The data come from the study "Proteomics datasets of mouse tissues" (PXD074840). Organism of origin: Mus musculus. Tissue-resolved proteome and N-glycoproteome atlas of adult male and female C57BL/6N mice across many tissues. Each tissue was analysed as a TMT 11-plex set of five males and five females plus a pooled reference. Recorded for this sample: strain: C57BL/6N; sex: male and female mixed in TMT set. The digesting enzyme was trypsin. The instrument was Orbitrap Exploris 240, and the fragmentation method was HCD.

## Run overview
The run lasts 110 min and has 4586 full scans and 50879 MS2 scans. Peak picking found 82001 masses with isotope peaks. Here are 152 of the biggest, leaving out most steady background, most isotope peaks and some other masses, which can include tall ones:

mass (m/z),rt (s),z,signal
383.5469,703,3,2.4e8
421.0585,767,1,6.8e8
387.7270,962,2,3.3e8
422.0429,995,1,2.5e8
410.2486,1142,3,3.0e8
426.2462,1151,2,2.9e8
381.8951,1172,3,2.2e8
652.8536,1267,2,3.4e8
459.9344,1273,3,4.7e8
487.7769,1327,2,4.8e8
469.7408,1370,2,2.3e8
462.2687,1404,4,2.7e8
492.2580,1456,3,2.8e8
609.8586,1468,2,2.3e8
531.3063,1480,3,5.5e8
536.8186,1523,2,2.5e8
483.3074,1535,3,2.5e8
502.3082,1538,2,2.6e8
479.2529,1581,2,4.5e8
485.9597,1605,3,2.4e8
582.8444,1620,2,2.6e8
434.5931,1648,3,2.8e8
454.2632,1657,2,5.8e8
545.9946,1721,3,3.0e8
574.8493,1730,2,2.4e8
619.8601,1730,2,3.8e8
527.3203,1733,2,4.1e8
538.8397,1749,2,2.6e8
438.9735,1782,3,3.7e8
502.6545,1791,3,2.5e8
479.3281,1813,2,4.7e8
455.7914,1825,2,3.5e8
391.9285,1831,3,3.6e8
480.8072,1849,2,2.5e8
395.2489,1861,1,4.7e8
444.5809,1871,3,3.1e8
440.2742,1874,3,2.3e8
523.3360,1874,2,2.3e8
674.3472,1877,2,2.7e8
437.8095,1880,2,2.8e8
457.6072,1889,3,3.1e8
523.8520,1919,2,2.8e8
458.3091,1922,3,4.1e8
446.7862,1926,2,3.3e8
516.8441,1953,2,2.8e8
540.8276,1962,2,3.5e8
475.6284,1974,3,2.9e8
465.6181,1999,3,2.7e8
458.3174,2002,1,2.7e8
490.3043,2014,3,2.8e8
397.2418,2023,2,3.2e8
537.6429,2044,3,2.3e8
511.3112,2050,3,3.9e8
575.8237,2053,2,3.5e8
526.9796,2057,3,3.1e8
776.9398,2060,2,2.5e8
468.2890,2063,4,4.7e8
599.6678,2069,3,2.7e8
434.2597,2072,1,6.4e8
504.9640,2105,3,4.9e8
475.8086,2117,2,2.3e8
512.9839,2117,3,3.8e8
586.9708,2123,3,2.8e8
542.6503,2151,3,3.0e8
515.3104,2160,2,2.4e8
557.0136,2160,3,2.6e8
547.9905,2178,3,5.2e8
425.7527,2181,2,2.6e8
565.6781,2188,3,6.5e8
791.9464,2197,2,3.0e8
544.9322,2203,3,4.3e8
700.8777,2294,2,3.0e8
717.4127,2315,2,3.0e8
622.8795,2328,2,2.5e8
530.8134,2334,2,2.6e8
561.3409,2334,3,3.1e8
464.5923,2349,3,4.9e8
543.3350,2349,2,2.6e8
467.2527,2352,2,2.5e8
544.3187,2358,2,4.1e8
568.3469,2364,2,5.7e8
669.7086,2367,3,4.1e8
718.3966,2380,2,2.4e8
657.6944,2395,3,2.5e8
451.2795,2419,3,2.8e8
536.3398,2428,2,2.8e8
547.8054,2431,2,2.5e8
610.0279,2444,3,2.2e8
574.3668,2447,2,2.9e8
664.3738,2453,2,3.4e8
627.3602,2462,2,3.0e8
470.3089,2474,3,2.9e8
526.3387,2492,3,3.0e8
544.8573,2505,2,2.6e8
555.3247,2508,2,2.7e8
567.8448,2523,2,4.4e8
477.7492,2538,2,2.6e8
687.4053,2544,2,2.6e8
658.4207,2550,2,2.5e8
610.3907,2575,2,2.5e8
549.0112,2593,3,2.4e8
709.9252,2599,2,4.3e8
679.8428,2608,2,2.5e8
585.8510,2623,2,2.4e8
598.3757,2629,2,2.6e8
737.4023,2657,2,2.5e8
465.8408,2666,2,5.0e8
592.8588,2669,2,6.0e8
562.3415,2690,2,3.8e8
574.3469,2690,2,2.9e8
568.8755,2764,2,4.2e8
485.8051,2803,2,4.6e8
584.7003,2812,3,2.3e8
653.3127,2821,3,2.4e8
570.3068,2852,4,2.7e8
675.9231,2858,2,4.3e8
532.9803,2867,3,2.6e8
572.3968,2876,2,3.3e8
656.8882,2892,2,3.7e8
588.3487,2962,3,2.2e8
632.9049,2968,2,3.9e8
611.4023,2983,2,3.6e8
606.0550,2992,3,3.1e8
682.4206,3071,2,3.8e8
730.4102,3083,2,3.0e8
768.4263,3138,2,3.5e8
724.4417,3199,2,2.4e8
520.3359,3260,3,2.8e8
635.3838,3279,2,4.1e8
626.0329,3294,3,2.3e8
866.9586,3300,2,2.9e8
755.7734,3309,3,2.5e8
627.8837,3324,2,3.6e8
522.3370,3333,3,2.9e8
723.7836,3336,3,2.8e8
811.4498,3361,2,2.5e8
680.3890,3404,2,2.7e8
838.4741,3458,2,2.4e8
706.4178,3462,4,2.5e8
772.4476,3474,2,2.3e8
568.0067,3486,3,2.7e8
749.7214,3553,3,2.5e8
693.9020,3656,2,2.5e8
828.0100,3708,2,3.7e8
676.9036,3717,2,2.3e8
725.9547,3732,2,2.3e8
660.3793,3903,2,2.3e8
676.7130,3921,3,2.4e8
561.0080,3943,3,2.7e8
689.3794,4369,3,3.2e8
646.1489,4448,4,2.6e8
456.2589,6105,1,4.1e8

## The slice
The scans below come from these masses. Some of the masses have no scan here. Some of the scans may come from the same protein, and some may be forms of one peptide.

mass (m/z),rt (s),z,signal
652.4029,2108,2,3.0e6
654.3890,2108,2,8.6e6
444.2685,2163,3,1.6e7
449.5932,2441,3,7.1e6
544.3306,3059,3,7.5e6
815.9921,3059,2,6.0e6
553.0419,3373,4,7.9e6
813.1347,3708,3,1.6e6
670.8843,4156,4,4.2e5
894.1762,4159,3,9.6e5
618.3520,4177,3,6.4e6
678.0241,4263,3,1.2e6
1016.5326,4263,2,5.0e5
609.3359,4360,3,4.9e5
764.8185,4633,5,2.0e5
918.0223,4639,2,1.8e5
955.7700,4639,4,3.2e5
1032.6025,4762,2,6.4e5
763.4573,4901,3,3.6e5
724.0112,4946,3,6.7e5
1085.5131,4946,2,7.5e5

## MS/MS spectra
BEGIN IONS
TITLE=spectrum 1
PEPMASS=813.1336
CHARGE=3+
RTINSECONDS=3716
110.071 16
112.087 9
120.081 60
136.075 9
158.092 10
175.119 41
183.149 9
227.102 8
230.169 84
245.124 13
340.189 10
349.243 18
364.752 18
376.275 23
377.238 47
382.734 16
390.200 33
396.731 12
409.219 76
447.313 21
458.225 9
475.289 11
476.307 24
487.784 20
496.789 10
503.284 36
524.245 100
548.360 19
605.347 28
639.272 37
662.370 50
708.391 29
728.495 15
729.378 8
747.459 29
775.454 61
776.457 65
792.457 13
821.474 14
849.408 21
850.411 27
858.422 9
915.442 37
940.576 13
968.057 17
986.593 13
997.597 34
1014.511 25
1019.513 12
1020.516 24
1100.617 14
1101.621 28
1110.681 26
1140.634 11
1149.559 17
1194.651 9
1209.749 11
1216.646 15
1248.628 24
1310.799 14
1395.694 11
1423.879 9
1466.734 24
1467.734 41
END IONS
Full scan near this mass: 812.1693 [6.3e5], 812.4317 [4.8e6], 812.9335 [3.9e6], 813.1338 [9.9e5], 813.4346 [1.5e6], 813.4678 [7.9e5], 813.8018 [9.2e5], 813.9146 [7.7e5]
Annotated peaks:
imm R-NH3 112.087
y1-NH3 158.092
y1 175.119
intact tag 230.169
y4++ 364.752
b1 390.200
a2 475.289
b2 503.284
y4 728.495
b4 729.378
b5 858.422
b6 915.442
y6 940.576
y16++ 968.057
y7 997.597
b7 1014.511
y8 1110.681
y9 1209.749
y10 1310.799
y11 1423.879
Sequences that fit:
  (+229.16)-C(+57.02)IPEEGVLTVLGPDK(+229.16)VPR	firm, 99%
Source protein: Kynurenine 3-monooxygenase (Kmo, Q91WN4)

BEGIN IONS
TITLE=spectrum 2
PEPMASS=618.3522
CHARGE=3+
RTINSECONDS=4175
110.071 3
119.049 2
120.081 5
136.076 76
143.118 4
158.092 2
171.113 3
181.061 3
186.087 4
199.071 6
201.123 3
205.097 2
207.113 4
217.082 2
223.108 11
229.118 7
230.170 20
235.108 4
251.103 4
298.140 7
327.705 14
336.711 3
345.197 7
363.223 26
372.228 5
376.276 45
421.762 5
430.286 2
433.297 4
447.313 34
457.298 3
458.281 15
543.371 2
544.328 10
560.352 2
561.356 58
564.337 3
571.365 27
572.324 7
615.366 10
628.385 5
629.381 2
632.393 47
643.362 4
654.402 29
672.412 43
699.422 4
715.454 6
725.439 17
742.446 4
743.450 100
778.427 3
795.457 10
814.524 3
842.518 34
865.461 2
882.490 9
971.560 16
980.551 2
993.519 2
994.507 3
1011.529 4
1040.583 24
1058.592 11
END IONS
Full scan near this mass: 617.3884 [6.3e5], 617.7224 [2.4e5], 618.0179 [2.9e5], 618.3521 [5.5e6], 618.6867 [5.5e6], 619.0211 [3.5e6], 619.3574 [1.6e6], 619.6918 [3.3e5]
Annotated peaks:
imm Y 136.076
int. AV-CO 143.118
int. AN-CO 158.092
int. AV 171.113
int. AN 186.087
int. ES-H2O 199.071
int. VE-CO 201.123
int. YA-CO 207.113
int. ES 217.082
int. SY-CO 223.108
int. VE 229.118
intact tag 230.170
int. YA 235.108
int. SY 251.103
b1 345.197
y1 376.276
a2 430.286
y2 447.313
b2 458.281
a3 543.371
y3-NH3 544.328
y3 561.356
b3 571.365
y4-NH3 615.366
y4 632.393
b4-H2O 654.402
b4 672.412
a5 715.454
b5-H2O 725.439
b5 743.450
y5-NH3 778.427
y5 795.457
a6 814.524
b6 842.518
y6-NH3 865.461
y6 882.490
b7 971.560
y7-H2O 993.519
y7-NH3 994.507
y7 1011.529
b8-H2O 1040.583
b8 1058.592
Sequences that fit:
  (+229.16)-DLLTAVESYANAK(+229.16)	firm, 99%
Source protein: Kynurenine 3-monooxygenase (Kmo, Q91WN4)

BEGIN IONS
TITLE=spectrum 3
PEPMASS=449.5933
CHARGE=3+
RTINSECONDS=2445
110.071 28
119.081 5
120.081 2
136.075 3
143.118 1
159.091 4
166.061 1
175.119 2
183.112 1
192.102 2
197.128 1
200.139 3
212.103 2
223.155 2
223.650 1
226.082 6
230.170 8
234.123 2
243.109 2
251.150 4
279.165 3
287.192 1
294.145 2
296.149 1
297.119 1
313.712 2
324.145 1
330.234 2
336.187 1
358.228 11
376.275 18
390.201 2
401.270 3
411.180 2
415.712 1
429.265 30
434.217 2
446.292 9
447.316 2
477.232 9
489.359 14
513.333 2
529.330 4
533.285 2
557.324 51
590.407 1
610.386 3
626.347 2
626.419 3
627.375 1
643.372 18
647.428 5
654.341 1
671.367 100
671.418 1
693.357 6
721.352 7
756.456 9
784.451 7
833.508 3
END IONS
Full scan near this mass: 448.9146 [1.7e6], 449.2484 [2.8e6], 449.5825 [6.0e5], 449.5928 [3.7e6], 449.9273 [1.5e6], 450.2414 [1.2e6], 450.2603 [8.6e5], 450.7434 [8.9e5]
Annotated peaks:
imm H 110.071
imm F 120.081
intact tag 230.170
y3++ 313.712
y1 376.275
b1 390.201
b2 477.232
y2 489.359
y3 626.419
a4 693.357
b4 721.352
y4-NH3 756.456
Sequences that fit:
  (+229.16)-C(+57.02)SPFHLK(+229.16)	firm, 98%
Source protein: Kynurenine 3-monooxygenase (Kmo, Q91WN4)

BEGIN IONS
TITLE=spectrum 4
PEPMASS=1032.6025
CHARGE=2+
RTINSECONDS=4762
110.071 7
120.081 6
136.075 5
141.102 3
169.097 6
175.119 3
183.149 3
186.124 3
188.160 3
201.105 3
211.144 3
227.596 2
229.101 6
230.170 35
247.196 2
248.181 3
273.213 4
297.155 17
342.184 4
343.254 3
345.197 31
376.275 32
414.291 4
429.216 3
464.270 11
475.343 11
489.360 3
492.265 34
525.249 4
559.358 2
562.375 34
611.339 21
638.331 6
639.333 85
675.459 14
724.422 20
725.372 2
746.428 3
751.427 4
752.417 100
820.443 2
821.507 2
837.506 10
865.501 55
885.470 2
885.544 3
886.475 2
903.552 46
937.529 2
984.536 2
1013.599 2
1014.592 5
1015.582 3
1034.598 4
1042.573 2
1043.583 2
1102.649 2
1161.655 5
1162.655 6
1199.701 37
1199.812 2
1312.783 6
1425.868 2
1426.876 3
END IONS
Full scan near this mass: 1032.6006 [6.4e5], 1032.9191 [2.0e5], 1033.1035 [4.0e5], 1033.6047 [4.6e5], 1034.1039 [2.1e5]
Annotated peaks:
imm F 120.081
int. PA-CO 141.102
int. PA 169.097
int. LP-CO 183.149
int. PM-CO 201.105
int. LP 211.144
int. PM 229.101
intact tag 230.170
int. PAQ 297.155
int. PMI 342.184
b1 345.197
y1 376.275
int. PMIS 429.216
a2 464.270
y2 475.343
b2 492.265
int. PAQPM 525.249
y3 562.375
a3 611.339
int. PAQPMI 638.331
b3 639.333
y4 675.459
a4 724.422
b4 752.417
a5 837.506
b5 865.501
y6-H2O 885.544
y6 903.552
y7-H2O 1013.599
y7-NH3 1014.592
b7-H2O 1015.582
y8 1102.649
b8 1161.655
b8 13C 1162.655
y9 1199.701
y10 1312.783
y11 1425.868
y11 13C 1426.876
Sequences that fit:
  (+229.16)-DFFLLPAQPMISVK(+229.16)	firm, 99%
Source protein: Kynurenine 3-monooxygenase (Kmo, Q91WN4)

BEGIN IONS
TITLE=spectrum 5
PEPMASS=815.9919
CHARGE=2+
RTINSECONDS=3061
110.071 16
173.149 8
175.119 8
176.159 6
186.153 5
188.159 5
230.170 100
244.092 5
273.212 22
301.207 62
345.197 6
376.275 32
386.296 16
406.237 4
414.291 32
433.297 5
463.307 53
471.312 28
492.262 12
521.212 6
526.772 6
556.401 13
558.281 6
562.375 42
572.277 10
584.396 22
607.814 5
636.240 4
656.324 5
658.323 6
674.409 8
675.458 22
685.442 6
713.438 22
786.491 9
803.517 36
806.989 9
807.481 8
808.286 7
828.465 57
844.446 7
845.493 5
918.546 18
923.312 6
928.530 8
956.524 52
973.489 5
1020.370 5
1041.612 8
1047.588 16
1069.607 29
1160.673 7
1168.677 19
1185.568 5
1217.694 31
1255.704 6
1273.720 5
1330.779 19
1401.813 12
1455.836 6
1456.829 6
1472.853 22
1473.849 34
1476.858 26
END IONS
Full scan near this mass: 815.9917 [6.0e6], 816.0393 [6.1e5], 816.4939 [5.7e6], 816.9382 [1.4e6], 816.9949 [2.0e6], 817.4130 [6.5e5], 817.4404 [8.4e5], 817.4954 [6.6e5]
Annotated peaks:
intact tag 230.170
int. DQ 244.092
a1 273.212
b1 301.207
y1 376.275
a2 386.296
b2 414.291
y2 463.307
b3 471.312
a4 556.401
y3 562.375
b4 584.396
y4 675.458
a5 685.442
b5 713.438
y5-NH3 786.491
y5 803.517
precursor-H2O++ 806.989
precursor-NH3++ 807.481
b6 828.465
y6 918.546
a7 928.530
b7 956.524
a8 1041.612
y7 1047.588
b8 1069.607
y8 1160.673
b9 1168.677
y9 1217.694
b10 1255.704
y10 1330.779
Sequences that fit:
  (+229.16)-AIGLEDQIVSK(+229.16)	firm, 99%
Source protein: Kynurenine 3-monooxygenase (Kmo, Q91WN4)

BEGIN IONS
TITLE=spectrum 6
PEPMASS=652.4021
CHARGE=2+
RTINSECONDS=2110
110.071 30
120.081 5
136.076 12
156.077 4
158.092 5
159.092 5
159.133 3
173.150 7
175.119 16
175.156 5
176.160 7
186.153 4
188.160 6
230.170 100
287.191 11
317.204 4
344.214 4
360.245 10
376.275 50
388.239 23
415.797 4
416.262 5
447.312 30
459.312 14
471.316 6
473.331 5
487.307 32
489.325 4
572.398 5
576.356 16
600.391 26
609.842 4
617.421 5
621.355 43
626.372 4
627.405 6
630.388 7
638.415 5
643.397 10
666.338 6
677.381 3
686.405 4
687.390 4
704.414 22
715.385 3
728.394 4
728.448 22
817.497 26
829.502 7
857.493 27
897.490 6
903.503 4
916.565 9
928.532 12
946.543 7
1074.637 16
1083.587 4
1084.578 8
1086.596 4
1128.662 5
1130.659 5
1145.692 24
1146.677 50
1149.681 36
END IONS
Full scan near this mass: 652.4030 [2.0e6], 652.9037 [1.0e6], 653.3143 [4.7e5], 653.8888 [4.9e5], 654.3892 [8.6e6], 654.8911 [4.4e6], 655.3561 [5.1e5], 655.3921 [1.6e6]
Annotated peaks:
intact tag 230.170
b1 287.191
a2 360.245
y1 376.275
b2 388.239
y2 447.312
a3 459.312
b3 487.307
a4 572.398
y3 576.356
b4 600.391
precursor-H2O++ 643.397
y4-H2O 686.405
y4-NH3 687.390
y4 704.414
b5 728.448
y5 817.497
a6 829.502
b6 857.493
y6 916.565
b7 928.532
Sequences that fit:
  (+229.16)-GTVLQEAK(+229.16)	firm, 99%
Source protein: Scavenger receptor class B member 1 (Scarb1, Q61009)

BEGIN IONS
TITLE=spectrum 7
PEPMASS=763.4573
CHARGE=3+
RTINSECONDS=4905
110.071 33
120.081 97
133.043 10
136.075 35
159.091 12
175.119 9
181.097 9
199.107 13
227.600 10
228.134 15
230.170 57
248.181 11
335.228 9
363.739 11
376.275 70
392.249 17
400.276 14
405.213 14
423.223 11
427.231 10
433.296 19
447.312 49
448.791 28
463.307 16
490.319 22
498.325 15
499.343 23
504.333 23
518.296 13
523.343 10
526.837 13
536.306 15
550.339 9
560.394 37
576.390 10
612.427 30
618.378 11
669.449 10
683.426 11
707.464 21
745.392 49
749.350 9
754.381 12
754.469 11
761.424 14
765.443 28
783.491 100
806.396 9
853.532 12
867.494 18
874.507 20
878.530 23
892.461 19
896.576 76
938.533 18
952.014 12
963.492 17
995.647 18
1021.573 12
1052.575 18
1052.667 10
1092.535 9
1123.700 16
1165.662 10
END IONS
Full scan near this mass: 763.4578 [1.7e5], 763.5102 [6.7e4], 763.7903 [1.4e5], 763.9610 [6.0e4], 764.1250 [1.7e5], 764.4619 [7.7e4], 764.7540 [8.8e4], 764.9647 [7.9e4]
Annotated peaks:
imm F 120.081
imm C(cam) 133.043
int. LN 228.134
intact tag 230.170
y1 376.275
b2 400.276
y2 447.312
b3 499.343
y3 560.394
b4 612.427
b5 669.449
y4 707.464
b7 783.491
y5 867.494
b8 896.576
y6 938.533
b9 995.647
y7 1052.575
b10 1052.667
b11 1123.700
y8 1165.662
Sequences that fit:
  (+229.16)-VAVIGGGLVGALNAC(+57.02)FLAK(+229.16)	firm, 99%
Source protein: Kynurenine 3-monooxygenase (Kmo, Q91WN4)

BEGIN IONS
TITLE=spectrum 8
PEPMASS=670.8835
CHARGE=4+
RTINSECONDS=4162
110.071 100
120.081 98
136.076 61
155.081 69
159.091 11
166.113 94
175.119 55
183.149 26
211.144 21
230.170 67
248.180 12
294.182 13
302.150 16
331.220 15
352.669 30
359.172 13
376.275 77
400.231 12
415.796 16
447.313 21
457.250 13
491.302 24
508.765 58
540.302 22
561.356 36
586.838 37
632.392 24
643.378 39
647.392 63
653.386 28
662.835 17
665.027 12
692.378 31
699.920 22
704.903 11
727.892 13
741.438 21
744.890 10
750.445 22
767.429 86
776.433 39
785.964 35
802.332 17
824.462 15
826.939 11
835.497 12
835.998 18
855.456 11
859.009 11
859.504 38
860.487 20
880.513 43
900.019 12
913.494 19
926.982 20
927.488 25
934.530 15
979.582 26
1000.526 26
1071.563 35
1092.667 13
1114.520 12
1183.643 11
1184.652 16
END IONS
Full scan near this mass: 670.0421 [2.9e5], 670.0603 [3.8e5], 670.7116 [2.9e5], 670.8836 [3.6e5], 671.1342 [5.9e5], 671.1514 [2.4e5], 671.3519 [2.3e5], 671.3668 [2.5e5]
Relative to scan 2, this peptide measures about 827.47 Da heavier. The peaks in common include that scan's y1, y2, y3 and y4.
Annotated peaks:
imm Y 136.076
intact tag 230.170
a1 331.220
y1 376.275
y2 447.313
y3 561.356
b6++ 586.838
y4 632.392
b7++ 643.378
b8++ 699.920
b9-H2O++ 741.438
b9++ 750.445
b10++ 785.964
b11++ 835.497
b11++ 13C 835.998
b12++ 900.019
b13-H2O++ 934.530
Sequences that fit:
  (+229.16)-ENLNK(+229.16)DLLTAVESYANAK(+229.16)	firm, 99%
Source protein: Kynurenine 3-monooxygenase (Kmo, Q91WN4)

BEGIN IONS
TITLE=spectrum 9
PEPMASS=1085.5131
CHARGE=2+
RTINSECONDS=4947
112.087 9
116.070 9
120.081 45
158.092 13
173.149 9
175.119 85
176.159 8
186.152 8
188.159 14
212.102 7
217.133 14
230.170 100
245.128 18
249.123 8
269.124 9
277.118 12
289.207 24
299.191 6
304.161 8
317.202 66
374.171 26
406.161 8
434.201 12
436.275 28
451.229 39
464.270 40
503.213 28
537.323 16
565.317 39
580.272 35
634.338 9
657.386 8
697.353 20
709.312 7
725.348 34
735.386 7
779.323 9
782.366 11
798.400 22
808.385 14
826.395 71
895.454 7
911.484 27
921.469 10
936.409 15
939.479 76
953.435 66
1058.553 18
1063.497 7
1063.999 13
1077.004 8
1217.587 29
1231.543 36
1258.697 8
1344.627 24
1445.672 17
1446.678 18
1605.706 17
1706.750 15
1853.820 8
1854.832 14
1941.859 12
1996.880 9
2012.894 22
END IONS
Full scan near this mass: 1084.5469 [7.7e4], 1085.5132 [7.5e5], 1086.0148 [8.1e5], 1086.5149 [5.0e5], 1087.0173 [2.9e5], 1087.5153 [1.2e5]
Annotated peaks:
imm R-NH3 112.087
imm F 120.081
y1-NH3 158.092
y1 175.119
int. PF-CO 217.133
intact tag 230.170
int. PF 245.128
int. FT 249.123
int. FE 277.118
a1 289.207
y2 304.161
b1 317.202
int. PFE 374.171
int. FEE 406.161
y3-NH3 434.201
a2 436.275
y3 451.229
b2 464.270
int. PFEE 503.213
a3 537.323
b3 565.317
y4 580.272
a4 697.353
y5 709.312
b4 725.348
int. PFEEFE 779.323
a5 798.400
b5-H2O 808.385
b5 826.395
a6 911.484
b6-H2O 921.469
y7-NH3 936.409
b6 939.479
y7 953.435
precursor-NH3++ 1077.004
b8 1217.587
y9 1231.543
y10 1344.627
y11 1445.672
y11 13C 1446.678
y12 1605.706
y13 1706.750
y14 1853.820
y14 13C 1854.832
Sequences that fit:
  (+229.16)-SFTC(+57.02)TLFMPFEEFER	firm, 99%
Source protein: Kynurenine 3-monooxygenase (Kmo, Q91WN4)

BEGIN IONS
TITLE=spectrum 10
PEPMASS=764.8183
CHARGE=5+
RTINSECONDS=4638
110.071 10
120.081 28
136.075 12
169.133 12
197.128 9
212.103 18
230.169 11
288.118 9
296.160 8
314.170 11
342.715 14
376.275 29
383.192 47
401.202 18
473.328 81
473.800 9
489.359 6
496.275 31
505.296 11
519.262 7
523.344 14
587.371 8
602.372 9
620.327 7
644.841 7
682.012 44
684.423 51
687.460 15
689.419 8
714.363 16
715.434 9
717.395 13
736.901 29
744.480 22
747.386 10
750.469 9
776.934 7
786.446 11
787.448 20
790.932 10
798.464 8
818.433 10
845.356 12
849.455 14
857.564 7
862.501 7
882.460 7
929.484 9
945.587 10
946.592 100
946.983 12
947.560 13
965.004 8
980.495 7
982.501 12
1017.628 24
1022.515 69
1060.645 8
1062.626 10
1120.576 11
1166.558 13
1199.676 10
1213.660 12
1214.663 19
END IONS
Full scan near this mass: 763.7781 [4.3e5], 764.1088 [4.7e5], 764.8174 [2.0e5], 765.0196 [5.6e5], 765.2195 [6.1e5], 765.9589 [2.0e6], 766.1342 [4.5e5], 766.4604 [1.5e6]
Annotated peaks:
imm H 110.071
imm F 120.081
imm Y 136.075
int. PV-CO 169.133
int. PV 197.128
int. NP 212.103
intact tag 230.169
int. SEA 288.118
y4++ 342.715
y1 376.275
int. ADPV 383.192
int. LSEA 401.202
y2 473.328
b3 505.296
y3 587.371
b16+++ 682.012
y4 684.423
b17+++ 714.363
b5 715.434
b11++ 717.395
b18+++ 747.386
b12++ 790.932
y5 798.464
b6 862.501
b14++ 929.484
b15++ 965.004
b16++ 1022.515
b8 1062.626
b18++ 1120.576
b9 1199.676
Sequences that fit:
  (+229.16)-FGAPLFLSHPHFYNADPVLSEAVLGLNPNPK(+229.16)	firm, 99%
Source protein: Scavenger receptor class B member 1 (Scarb1, Q61009)
Further peaks fit a co-eluting peptide: (+229.16)-DIVYEMGELGVLGPTIK(+229.16), 3+, precursor 764.77. Ions: y2 489.359, y4 687.460, y5 744.480, b5 849.455, y6 857.564, b6 980.495, b8 1166.558

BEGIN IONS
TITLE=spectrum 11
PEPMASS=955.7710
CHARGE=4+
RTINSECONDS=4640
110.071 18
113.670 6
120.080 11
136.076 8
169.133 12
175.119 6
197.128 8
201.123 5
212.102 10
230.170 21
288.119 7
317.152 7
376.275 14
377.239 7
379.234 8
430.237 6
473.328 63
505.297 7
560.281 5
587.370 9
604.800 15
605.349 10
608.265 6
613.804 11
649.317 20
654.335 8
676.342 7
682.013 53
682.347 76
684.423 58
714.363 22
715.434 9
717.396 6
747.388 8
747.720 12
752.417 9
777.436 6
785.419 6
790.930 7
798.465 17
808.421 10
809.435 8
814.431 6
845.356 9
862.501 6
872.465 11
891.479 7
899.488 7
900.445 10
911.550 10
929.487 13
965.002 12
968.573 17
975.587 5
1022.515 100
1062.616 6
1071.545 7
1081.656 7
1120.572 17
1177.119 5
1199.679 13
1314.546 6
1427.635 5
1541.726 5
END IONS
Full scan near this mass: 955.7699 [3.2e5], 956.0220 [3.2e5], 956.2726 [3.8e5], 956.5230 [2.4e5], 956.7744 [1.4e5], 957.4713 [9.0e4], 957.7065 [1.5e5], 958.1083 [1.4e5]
Same neutral mass as scan 10, in a different charge state and at about the same time. The peaks in common include scan 10's b17+++, b18++, b18+++, y1, y2, y3, y4 and y5.
Annotated peaks:
imm H 110.071
imm F 120.080
imm Y 136.076
int. PV-CO 169.133
int. PV 197.128
int. LS 201.123
int. NP 212.102
intact tag 230.170
int. SEA 288.119
y1 376.275
b1 377.239
y2 473.328
b3 505.297
y3 587.370
b16+++ 682.013
b16+++ 13C 682.347
y4 684.423
b17+++ 714.363
b5 715.434
b11++ 717.396
b18+++ 747.388
b18+++ 13C 747.720
b12++ 790.930
y5 798.465
b6 862.501
b13++ 872.465
y6 911.550
b14++ 929.487
b15++ 965.002
y7 968.573
b7 975.587
b16++ 1022.515
b8 1062.616
y8 1081.656
b18++ 1120.572
b19++ 1177.119
b9 1199.679
Sequences that fit:
  (+229.16)-FGAPLFLSHPHFYNADPVLSEAVLGLNPNPK(+229.16)	firm, 99%
Source protein: Scavenger receptor class B member 1 (Scarb1, Q61009)

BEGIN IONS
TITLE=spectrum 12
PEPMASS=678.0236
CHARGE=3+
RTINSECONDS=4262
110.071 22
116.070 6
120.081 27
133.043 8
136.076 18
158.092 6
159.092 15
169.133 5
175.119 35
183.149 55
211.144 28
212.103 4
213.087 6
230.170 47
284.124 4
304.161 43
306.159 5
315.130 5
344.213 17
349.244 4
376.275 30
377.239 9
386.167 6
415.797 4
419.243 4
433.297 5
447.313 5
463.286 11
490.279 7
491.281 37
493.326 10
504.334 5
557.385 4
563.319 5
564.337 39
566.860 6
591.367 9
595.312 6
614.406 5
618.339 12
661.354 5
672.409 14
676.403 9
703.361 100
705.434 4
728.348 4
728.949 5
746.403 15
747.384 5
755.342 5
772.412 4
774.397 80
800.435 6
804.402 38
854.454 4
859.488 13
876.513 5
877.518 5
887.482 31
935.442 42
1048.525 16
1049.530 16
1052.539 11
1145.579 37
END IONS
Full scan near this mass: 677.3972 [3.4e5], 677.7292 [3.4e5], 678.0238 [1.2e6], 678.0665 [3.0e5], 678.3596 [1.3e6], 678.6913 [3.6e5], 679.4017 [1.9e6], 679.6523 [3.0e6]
Annotated peaks:
imm F 120.081
y1-NH3 158.092
y1 175.119
int. IP-CO 183.149
int. IP 211.144
int. PD 213.087
intact tag 230.170
int. PDA 284.124
y2 306.159
int. GEQ 315.130
b1 344.213
int. GEQA 386.167
y3 419.243
a2 463.286
y4 490.279
b2 491.281
y5 618.339
b4 703.361
a5 746.403
y6 747.384
b5 774.397
y7 804.402
a6 859.488
b6 887.482
y8 935.442
y9 1048.525
y9 13C 1049.530
y10 1145.579
Sequences that fit:
  (+229.16)-NFPDAIPLMGEQALMR	firm, 99%
Source protein: Kynurenine 3-monooxygenase (Kmo, Q91WN4)

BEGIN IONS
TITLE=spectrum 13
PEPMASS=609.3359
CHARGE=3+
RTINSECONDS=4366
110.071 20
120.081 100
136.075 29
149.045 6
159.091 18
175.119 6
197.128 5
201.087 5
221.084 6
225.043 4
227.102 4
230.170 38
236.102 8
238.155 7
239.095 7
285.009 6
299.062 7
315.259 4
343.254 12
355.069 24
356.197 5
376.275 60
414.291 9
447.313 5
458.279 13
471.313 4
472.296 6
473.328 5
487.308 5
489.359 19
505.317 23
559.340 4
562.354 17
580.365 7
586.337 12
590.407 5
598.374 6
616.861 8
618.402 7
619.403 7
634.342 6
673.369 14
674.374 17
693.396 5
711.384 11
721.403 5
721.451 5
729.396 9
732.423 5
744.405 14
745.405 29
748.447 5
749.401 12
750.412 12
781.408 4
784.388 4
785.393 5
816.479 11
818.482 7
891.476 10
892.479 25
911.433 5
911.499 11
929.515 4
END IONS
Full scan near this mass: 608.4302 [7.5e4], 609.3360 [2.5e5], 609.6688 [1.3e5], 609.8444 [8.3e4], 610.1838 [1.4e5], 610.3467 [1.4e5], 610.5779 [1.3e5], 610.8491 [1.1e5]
Annotated peaks:
imm F 120.081
imm W 159.091
intact tag 230.170
a1 315.259
b1 343.254
y1 376.275
b2 458.279
y2 562.354
y3 693.396
b5-H2O 711.384
b5 729.396
y4 750.412
b7-H2O 911.499
b7 929.515
Sequences that fit:
  (+229.16)-IDPSSLSFGMWK(+229.16)	firm, 99%
Source protein: Scavenger receptor class B member 1 (Scarb1, Q61009)
Further peaks fit a co-eluting peptide: (+229.16)-NLTDAFLAEIEK(+229.16), 3+, precursor 608.02. Ions: y2 505.317, y3 618.402, b4 673.369, b5 744.405, y5 818.482, b6 891.476

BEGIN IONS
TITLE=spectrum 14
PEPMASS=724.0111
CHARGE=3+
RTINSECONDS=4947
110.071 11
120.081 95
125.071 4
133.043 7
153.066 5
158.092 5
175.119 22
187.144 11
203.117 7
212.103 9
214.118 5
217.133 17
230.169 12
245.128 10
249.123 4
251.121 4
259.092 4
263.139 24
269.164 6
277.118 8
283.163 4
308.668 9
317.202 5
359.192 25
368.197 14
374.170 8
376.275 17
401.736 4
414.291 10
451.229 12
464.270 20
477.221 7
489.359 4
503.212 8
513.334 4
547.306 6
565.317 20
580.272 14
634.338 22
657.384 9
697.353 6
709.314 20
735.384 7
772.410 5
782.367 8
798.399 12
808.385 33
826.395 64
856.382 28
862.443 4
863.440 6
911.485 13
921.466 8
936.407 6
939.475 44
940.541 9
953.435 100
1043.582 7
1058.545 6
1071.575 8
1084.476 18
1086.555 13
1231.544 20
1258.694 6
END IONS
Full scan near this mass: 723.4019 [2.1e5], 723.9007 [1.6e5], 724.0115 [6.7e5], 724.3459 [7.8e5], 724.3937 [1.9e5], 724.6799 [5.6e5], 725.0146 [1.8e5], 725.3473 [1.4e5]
The same neutral mass as scan 9, in a different charge state and at about the same time. Shared peaks include that scan's b5, b6, y1, y3, y4, y5, y7 and y9.
Annotated peaks:
imm F 120.081
imm C(cam) 133.043
y1-NH3 158.092
y1 175.119
int. PF-CO 217.133
intact tag 230.169
int. PF 245.128
int. FT 249.123
int. EE 259.092
int. FE 277.118
b1 317.202
int. PFE 374.170
y3 451.229
b2 464.270
y7++ 477.221
int. PFEE 503.212
b3-H2O 547.306
b3 565.317
y4 580.272
y5 709.314
a5 798.399
b5-H2O 808.385
b5 826.395
y6 856.382
a6 911.485
b6-H2O 921.466
y7-NH3 936.407
b6 939.475
y7 953.435
y8 1084.476
b7 1086.555
y9 1231.544
Sequences that fit:
  (+229.16)-SFTC(+57.02)TLFMPFEEFER	firm, 99%
Source protein: Kynurenine 3-monooxygenase (Kmo, Q91WN4)

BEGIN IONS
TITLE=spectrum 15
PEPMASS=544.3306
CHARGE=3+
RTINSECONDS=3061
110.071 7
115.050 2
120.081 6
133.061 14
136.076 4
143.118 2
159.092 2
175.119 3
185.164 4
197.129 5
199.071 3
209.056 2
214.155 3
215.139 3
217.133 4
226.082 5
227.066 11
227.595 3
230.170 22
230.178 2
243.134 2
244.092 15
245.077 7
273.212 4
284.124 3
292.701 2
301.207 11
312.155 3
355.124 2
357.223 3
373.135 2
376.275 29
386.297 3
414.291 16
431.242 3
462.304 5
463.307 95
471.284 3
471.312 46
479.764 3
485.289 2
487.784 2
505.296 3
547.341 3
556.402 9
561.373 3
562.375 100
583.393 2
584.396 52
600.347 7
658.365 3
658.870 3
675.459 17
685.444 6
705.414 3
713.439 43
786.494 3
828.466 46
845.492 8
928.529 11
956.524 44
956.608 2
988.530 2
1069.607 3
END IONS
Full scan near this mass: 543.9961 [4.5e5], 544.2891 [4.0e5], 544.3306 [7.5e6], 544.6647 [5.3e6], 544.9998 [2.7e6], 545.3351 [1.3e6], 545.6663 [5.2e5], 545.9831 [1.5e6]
Same neutral mass as scan 5, in a different charge state and at about the same time. Shared peaks include that scan's b5, b6, b7, b8, y1, y2, y3 and y4.
Annotated peaks:
int. LE-CO 215.139
int. ED-H2O 227.066
intact tag 230.170
int. LE 243.134
int. DQ 244.092
int. ED 245.077
a1 273.212
b1 301.207
int. EDQ-H2O 355.124
int. EDQ 373.135
y1 376.275
a2 386.297
b2 414.291
y2 463.307
b3 471.312
a4 556.402
y3 562.375
b4 584.396
y9-H2O++ 600.347
y4 675.459
a5 685.444
b5 713.439
y5-NH3 786.494
b6 828.466
a7 928.529
b7 956.524
b8 1069.607
Sequences that fit:
  (+229.16)-AIGLEDQIVSK(+229.16)	firm, 99%
Source protein: Kynurenine 3-monooxygenase (Kmo, Q91WN4)

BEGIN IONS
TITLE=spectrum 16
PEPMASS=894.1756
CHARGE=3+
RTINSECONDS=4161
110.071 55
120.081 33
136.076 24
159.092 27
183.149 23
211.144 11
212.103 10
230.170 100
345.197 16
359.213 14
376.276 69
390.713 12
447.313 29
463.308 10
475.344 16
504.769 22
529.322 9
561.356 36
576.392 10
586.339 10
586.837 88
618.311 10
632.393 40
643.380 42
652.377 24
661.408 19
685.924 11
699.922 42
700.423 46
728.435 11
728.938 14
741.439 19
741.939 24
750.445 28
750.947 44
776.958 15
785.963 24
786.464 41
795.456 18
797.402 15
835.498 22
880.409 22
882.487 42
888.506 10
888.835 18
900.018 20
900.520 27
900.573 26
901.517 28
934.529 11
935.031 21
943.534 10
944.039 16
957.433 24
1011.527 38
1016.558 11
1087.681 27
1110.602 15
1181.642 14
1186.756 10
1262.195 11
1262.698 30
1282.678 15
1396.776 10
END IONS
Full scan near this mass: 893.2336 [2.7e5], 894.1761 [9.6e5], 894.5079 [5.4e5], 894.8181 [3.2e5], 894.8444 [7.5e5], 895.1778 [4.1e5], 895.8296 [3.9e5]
Same neutral mass as scan 8, at another charge and at about the same time. The peaks in common include scan 8's b9++, b10++, b11++, b12++, y1, y2, y3 and y4.
Annotated peaks:
imm Y 136.076
intact tag 230.170
b1 359.213
y1 376.276
y2 447.313
b5++ 529.322
y3 561.356
b3 586.339
b6++ 586.837
y4 632.393
b7++ 643.380
b8++ 699.922
int. LNK(+229.16)D 700.423
b9-H2O++ 741.439
b9-H2O++ 13C 741.939
b9++ 750.445
b9++ 13C 750.947
b10-H2O++ 776.958
b10++ 785.963
b10++ 13C 786.464
y5 795.456
b11++ 835.498
y6 882.487
precursor-NH3+++ 888.506
precursor-NH3+++ 13C 888.835
b12++ 900.018
b12++ 13C 900.520
b13-H2O++ 934.529
b13-H2O++ 13C 935.031
b13++ 943.534
b13++ 13C 944.039
y7 1011.527
b14-NH3++ 1016.558
y8 1110.602
y9 1181.642
y10 1282.678
Sequences that fit:
  (+229.16)-ENLNK(+229.16)DLLTAVESYANAK(+229.16)	firm, 99%
Source protein: Kynurenine 3-monooxygenase (Kmo, Q91WN4)

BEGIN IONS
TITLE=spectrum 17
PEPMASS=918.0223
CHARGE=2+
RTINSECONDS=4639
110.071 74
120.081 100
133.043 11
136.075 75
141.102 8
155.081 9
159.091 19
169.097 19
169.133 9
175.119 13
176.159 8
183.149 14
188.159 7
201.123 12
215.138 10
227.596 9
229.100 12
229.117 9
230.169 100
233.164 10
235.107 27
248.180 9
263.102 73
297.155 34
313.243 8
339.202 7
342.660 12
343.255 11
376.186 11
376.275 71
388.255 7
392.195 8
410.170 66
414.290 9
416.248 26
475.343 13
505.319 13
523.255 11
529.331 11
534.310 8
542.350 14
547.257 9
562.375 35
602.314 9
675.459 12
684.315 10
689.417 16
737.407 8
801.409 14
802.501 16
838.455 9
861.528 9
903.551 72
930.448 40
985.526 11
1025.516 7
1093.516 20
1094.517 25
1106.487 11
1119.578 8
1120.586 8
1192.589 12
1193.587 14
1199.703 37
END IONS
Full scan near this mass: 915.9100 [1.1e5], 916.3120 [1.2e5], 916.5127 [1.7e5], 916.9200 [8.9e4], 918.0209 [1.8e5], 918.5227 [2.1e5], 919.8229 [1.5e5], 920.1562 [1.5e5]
Relative to scan 4, the neutral mass is about 229.16 Da lighter. The peaks in common include scan 4's y1, y2, y3, y4, y6 and y9. Shifted by that mass: scan 4's b2 to 263.102, b3 to 410.170, b4 to 523.255.
Annotated peaks:
imm F 120.081
intact tag 230.169
a2 235.107
b2 263.102
int. PAQ 297.155
y1 376.275
b3 410.170
y2 475.343
b4 523.255
y3 562.375
y4 675.459
y6 903.551
y9 1199.703
Sequences that fit:
  DFFLLPAQPMISVK(+229.16)	firm, 99%
Source protein: Kynurenine 3-monooxygenase (Kmo, Q91WN4)

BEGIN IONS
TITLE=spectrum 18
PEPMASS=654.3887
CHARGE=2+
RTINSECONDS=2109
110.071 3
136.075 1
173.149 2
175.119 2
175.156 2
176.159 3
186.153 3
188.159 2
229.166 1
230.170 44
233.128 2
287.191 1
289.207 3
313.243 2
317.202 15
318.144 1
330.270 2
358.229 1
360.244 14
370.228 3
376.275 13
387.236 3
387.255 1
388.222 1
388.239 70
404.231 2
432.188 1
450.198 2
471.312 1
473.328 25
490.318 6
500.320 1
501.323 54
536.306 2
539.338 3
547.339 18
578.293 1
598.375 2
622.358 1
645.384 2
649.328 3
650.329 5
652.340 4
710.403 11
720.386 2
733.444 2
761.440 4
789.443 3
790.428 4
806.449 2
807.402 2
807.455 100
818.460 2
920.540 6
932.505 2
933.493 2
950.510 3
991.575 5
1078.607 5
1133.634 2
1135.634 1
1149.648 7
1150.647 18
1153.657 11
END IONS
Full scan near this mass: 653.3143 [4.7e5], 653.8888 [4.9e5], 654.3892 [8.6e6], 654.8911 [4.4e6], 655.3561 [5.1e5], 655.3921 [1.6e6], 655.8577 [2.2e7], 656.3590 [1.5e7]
Annotated peaks:
imm Y 136.075
intact tag 230.170
a1 289.207
b1 317.202
int. PYG 318.144
a2 360.244
b2-H2O 370.228
y1 376.275
b2 388.239
y5++ 404.231
int. PYGN 432.188
a3 473.328
y2 490.318
b3 501.323
y3 547.339
b4 598.375
precursor-H2O++ 645.384
y4 710.403
a5 733.444
b5 761.440
y5-NH3 790.428
y5 807.455
b6 818.460
y6 920.540
b7 932.505
y7 991.575
Sequences that fit:
  (+229.16)-SAIPYGNK(+229.16)	firm, 99%
Source protein: Kynurenine 3-monooxygenase (Kmo, Q91WN4)

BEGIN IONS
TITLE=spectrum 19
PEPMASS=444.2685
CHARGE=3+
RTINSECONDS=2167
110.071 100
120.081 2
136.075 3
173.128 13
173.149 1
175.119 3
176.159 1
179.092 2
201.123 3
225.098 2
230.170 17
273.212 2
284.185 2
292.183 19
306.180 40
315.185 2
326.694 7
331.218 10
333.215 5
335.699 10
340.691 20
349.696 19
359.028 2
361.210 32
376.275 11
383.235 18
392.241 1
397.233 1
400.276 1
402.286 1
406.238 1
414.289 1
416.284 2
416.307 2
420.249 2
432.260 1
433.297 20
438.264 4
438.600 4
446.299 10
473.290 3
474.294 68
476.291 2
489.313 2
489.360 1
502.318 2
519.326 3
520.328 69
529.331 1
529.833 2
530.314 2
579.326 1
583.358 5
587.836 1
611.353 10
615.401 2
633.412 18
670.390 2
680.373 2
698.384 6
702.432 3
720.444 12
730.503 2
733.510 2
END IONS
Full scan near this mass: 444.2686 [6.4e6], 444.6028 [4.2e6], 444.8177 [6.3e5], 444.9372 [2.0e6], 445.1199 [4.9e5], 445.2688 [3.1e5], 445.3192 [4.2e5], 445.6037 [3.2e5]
Annotated peaks:
imm H 110.071
int. SL-CO 173.128
int. SL 201.123
int. HS 225.098
intact tag 230.170
b3++ 306.180
a1 333.215
b4-H2O++ 340.691
b4++ 349.696
b1 361.210
y1 376.275
b5-H2O++ 397.233
b5++ 406.238
y6-H2O++ 420.249
y2 433.297
precursor-H2O+++ 438.264
precursor-H2O+++ 13C 438.600
a2 446.299
b2 474.294
y3-H2O 502.318
y3 520.328
a3 583.358
b3 611.353
y4-H2O 615.401
y4 633.412
a4 670.390
b4-H2O 680.373
b4 698.384
y5-H2O 702.432
y5 720.444
Sequences that fit:
  (+229.16)-MIHSLSGK(+229.16)	firm, 99%
Source protein: Kynurenine 3-monooxygenase (Kmo, Q91WN4)

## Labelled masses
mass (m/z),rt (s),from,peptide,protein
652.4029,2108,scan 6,(+229.16)-GTVLQEAK(+229.16),Scarb1
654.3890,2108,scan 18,(+229.16)-SAIPYGNK(+229.16),Kmo
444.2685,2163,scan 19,(+229.16)-MIHSLSGK(+229.16),Kmo
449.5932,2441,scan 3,(+229.16)-C(+57.02)SPFHLK(+229.16),Kmo
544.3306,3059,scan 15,(+229.16)-AIGLEDQIVSK(+229.16),Kmo
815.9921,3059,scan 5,(+229.16)-AIGLEDQIVSK(+229.16),Kmo
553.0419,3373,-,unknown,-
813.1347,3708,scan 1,(+229.16)-C(+57.02)IPEEGVLTVLGPDK(+229.16)VPR,Kmo
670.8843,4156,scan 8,(+229.16)-ENLNK(+229.16)DLLTAVESYANAK(+229.16),Kmo
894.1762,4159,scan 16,(+229.16)-ENLNK(+229.16)DLLTAVESYANAK(+229.16),Kmo
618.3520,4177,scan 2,(+229.16)-DLLTAVESYANAK(+229.16),Kmo
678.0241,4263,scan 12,(+229.16)-NFPDAIPLMGEQALMR,Kmo
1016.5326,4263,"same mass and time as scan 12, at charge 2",(+229.16)-NFPDAIPLMGEQALMR,Kmo
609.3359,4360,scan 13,(+229.16)-IDPSSLSFGMWK(+229.16),Scarb1
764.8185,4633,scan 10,(+229.16)-FGAPLFLSHPHFYNADPVLSEAVLGLNPNPK(+229.16),Scarb1
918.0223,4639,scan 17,DFFLLPAQPMISVK(+229.16),Kmo
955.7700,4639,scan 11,(+229.16)-FGAPLFLSHPHFYNADPVLSEAVLGLNPNPK(+229.16),Scarb1
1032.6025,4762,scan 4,(+229.16)-DFFLLPAQPMISVK(+229.16),Kmo
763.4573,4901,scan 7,(+229.16)-VAVIGGGLVGALNAC(+57.02)FLAK(+229.16),Kmo
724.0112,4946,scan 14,(+229.16)-SFTC(+57.02)TLFMPFEEFER,Kmo
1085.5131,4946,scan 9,(+229.16)-SFTC(+57.02)TLFMPFEEFER,Kmo

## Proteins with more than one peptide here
- Scans 1, 2, 3, 4, 5, 7, 8, 9, 12, 14, 15, 16, 17, 18 and 19: 11 peptides of Kynurenine 3-monooxygenase (Kmo, Q91WN4). These scans cover residues 11-29, 68-78, 86-93, 95-102, 112-129, 139-156, 232-246 and 260-296 of its 479 residues.
- Scans 6, 10, 11 and 13: 3 peptides of Scavenger receptor class B member 1 (Scarb1, Q61009). These scans cover residues 46-57, 336-366 and 501-508 of its 509 residues.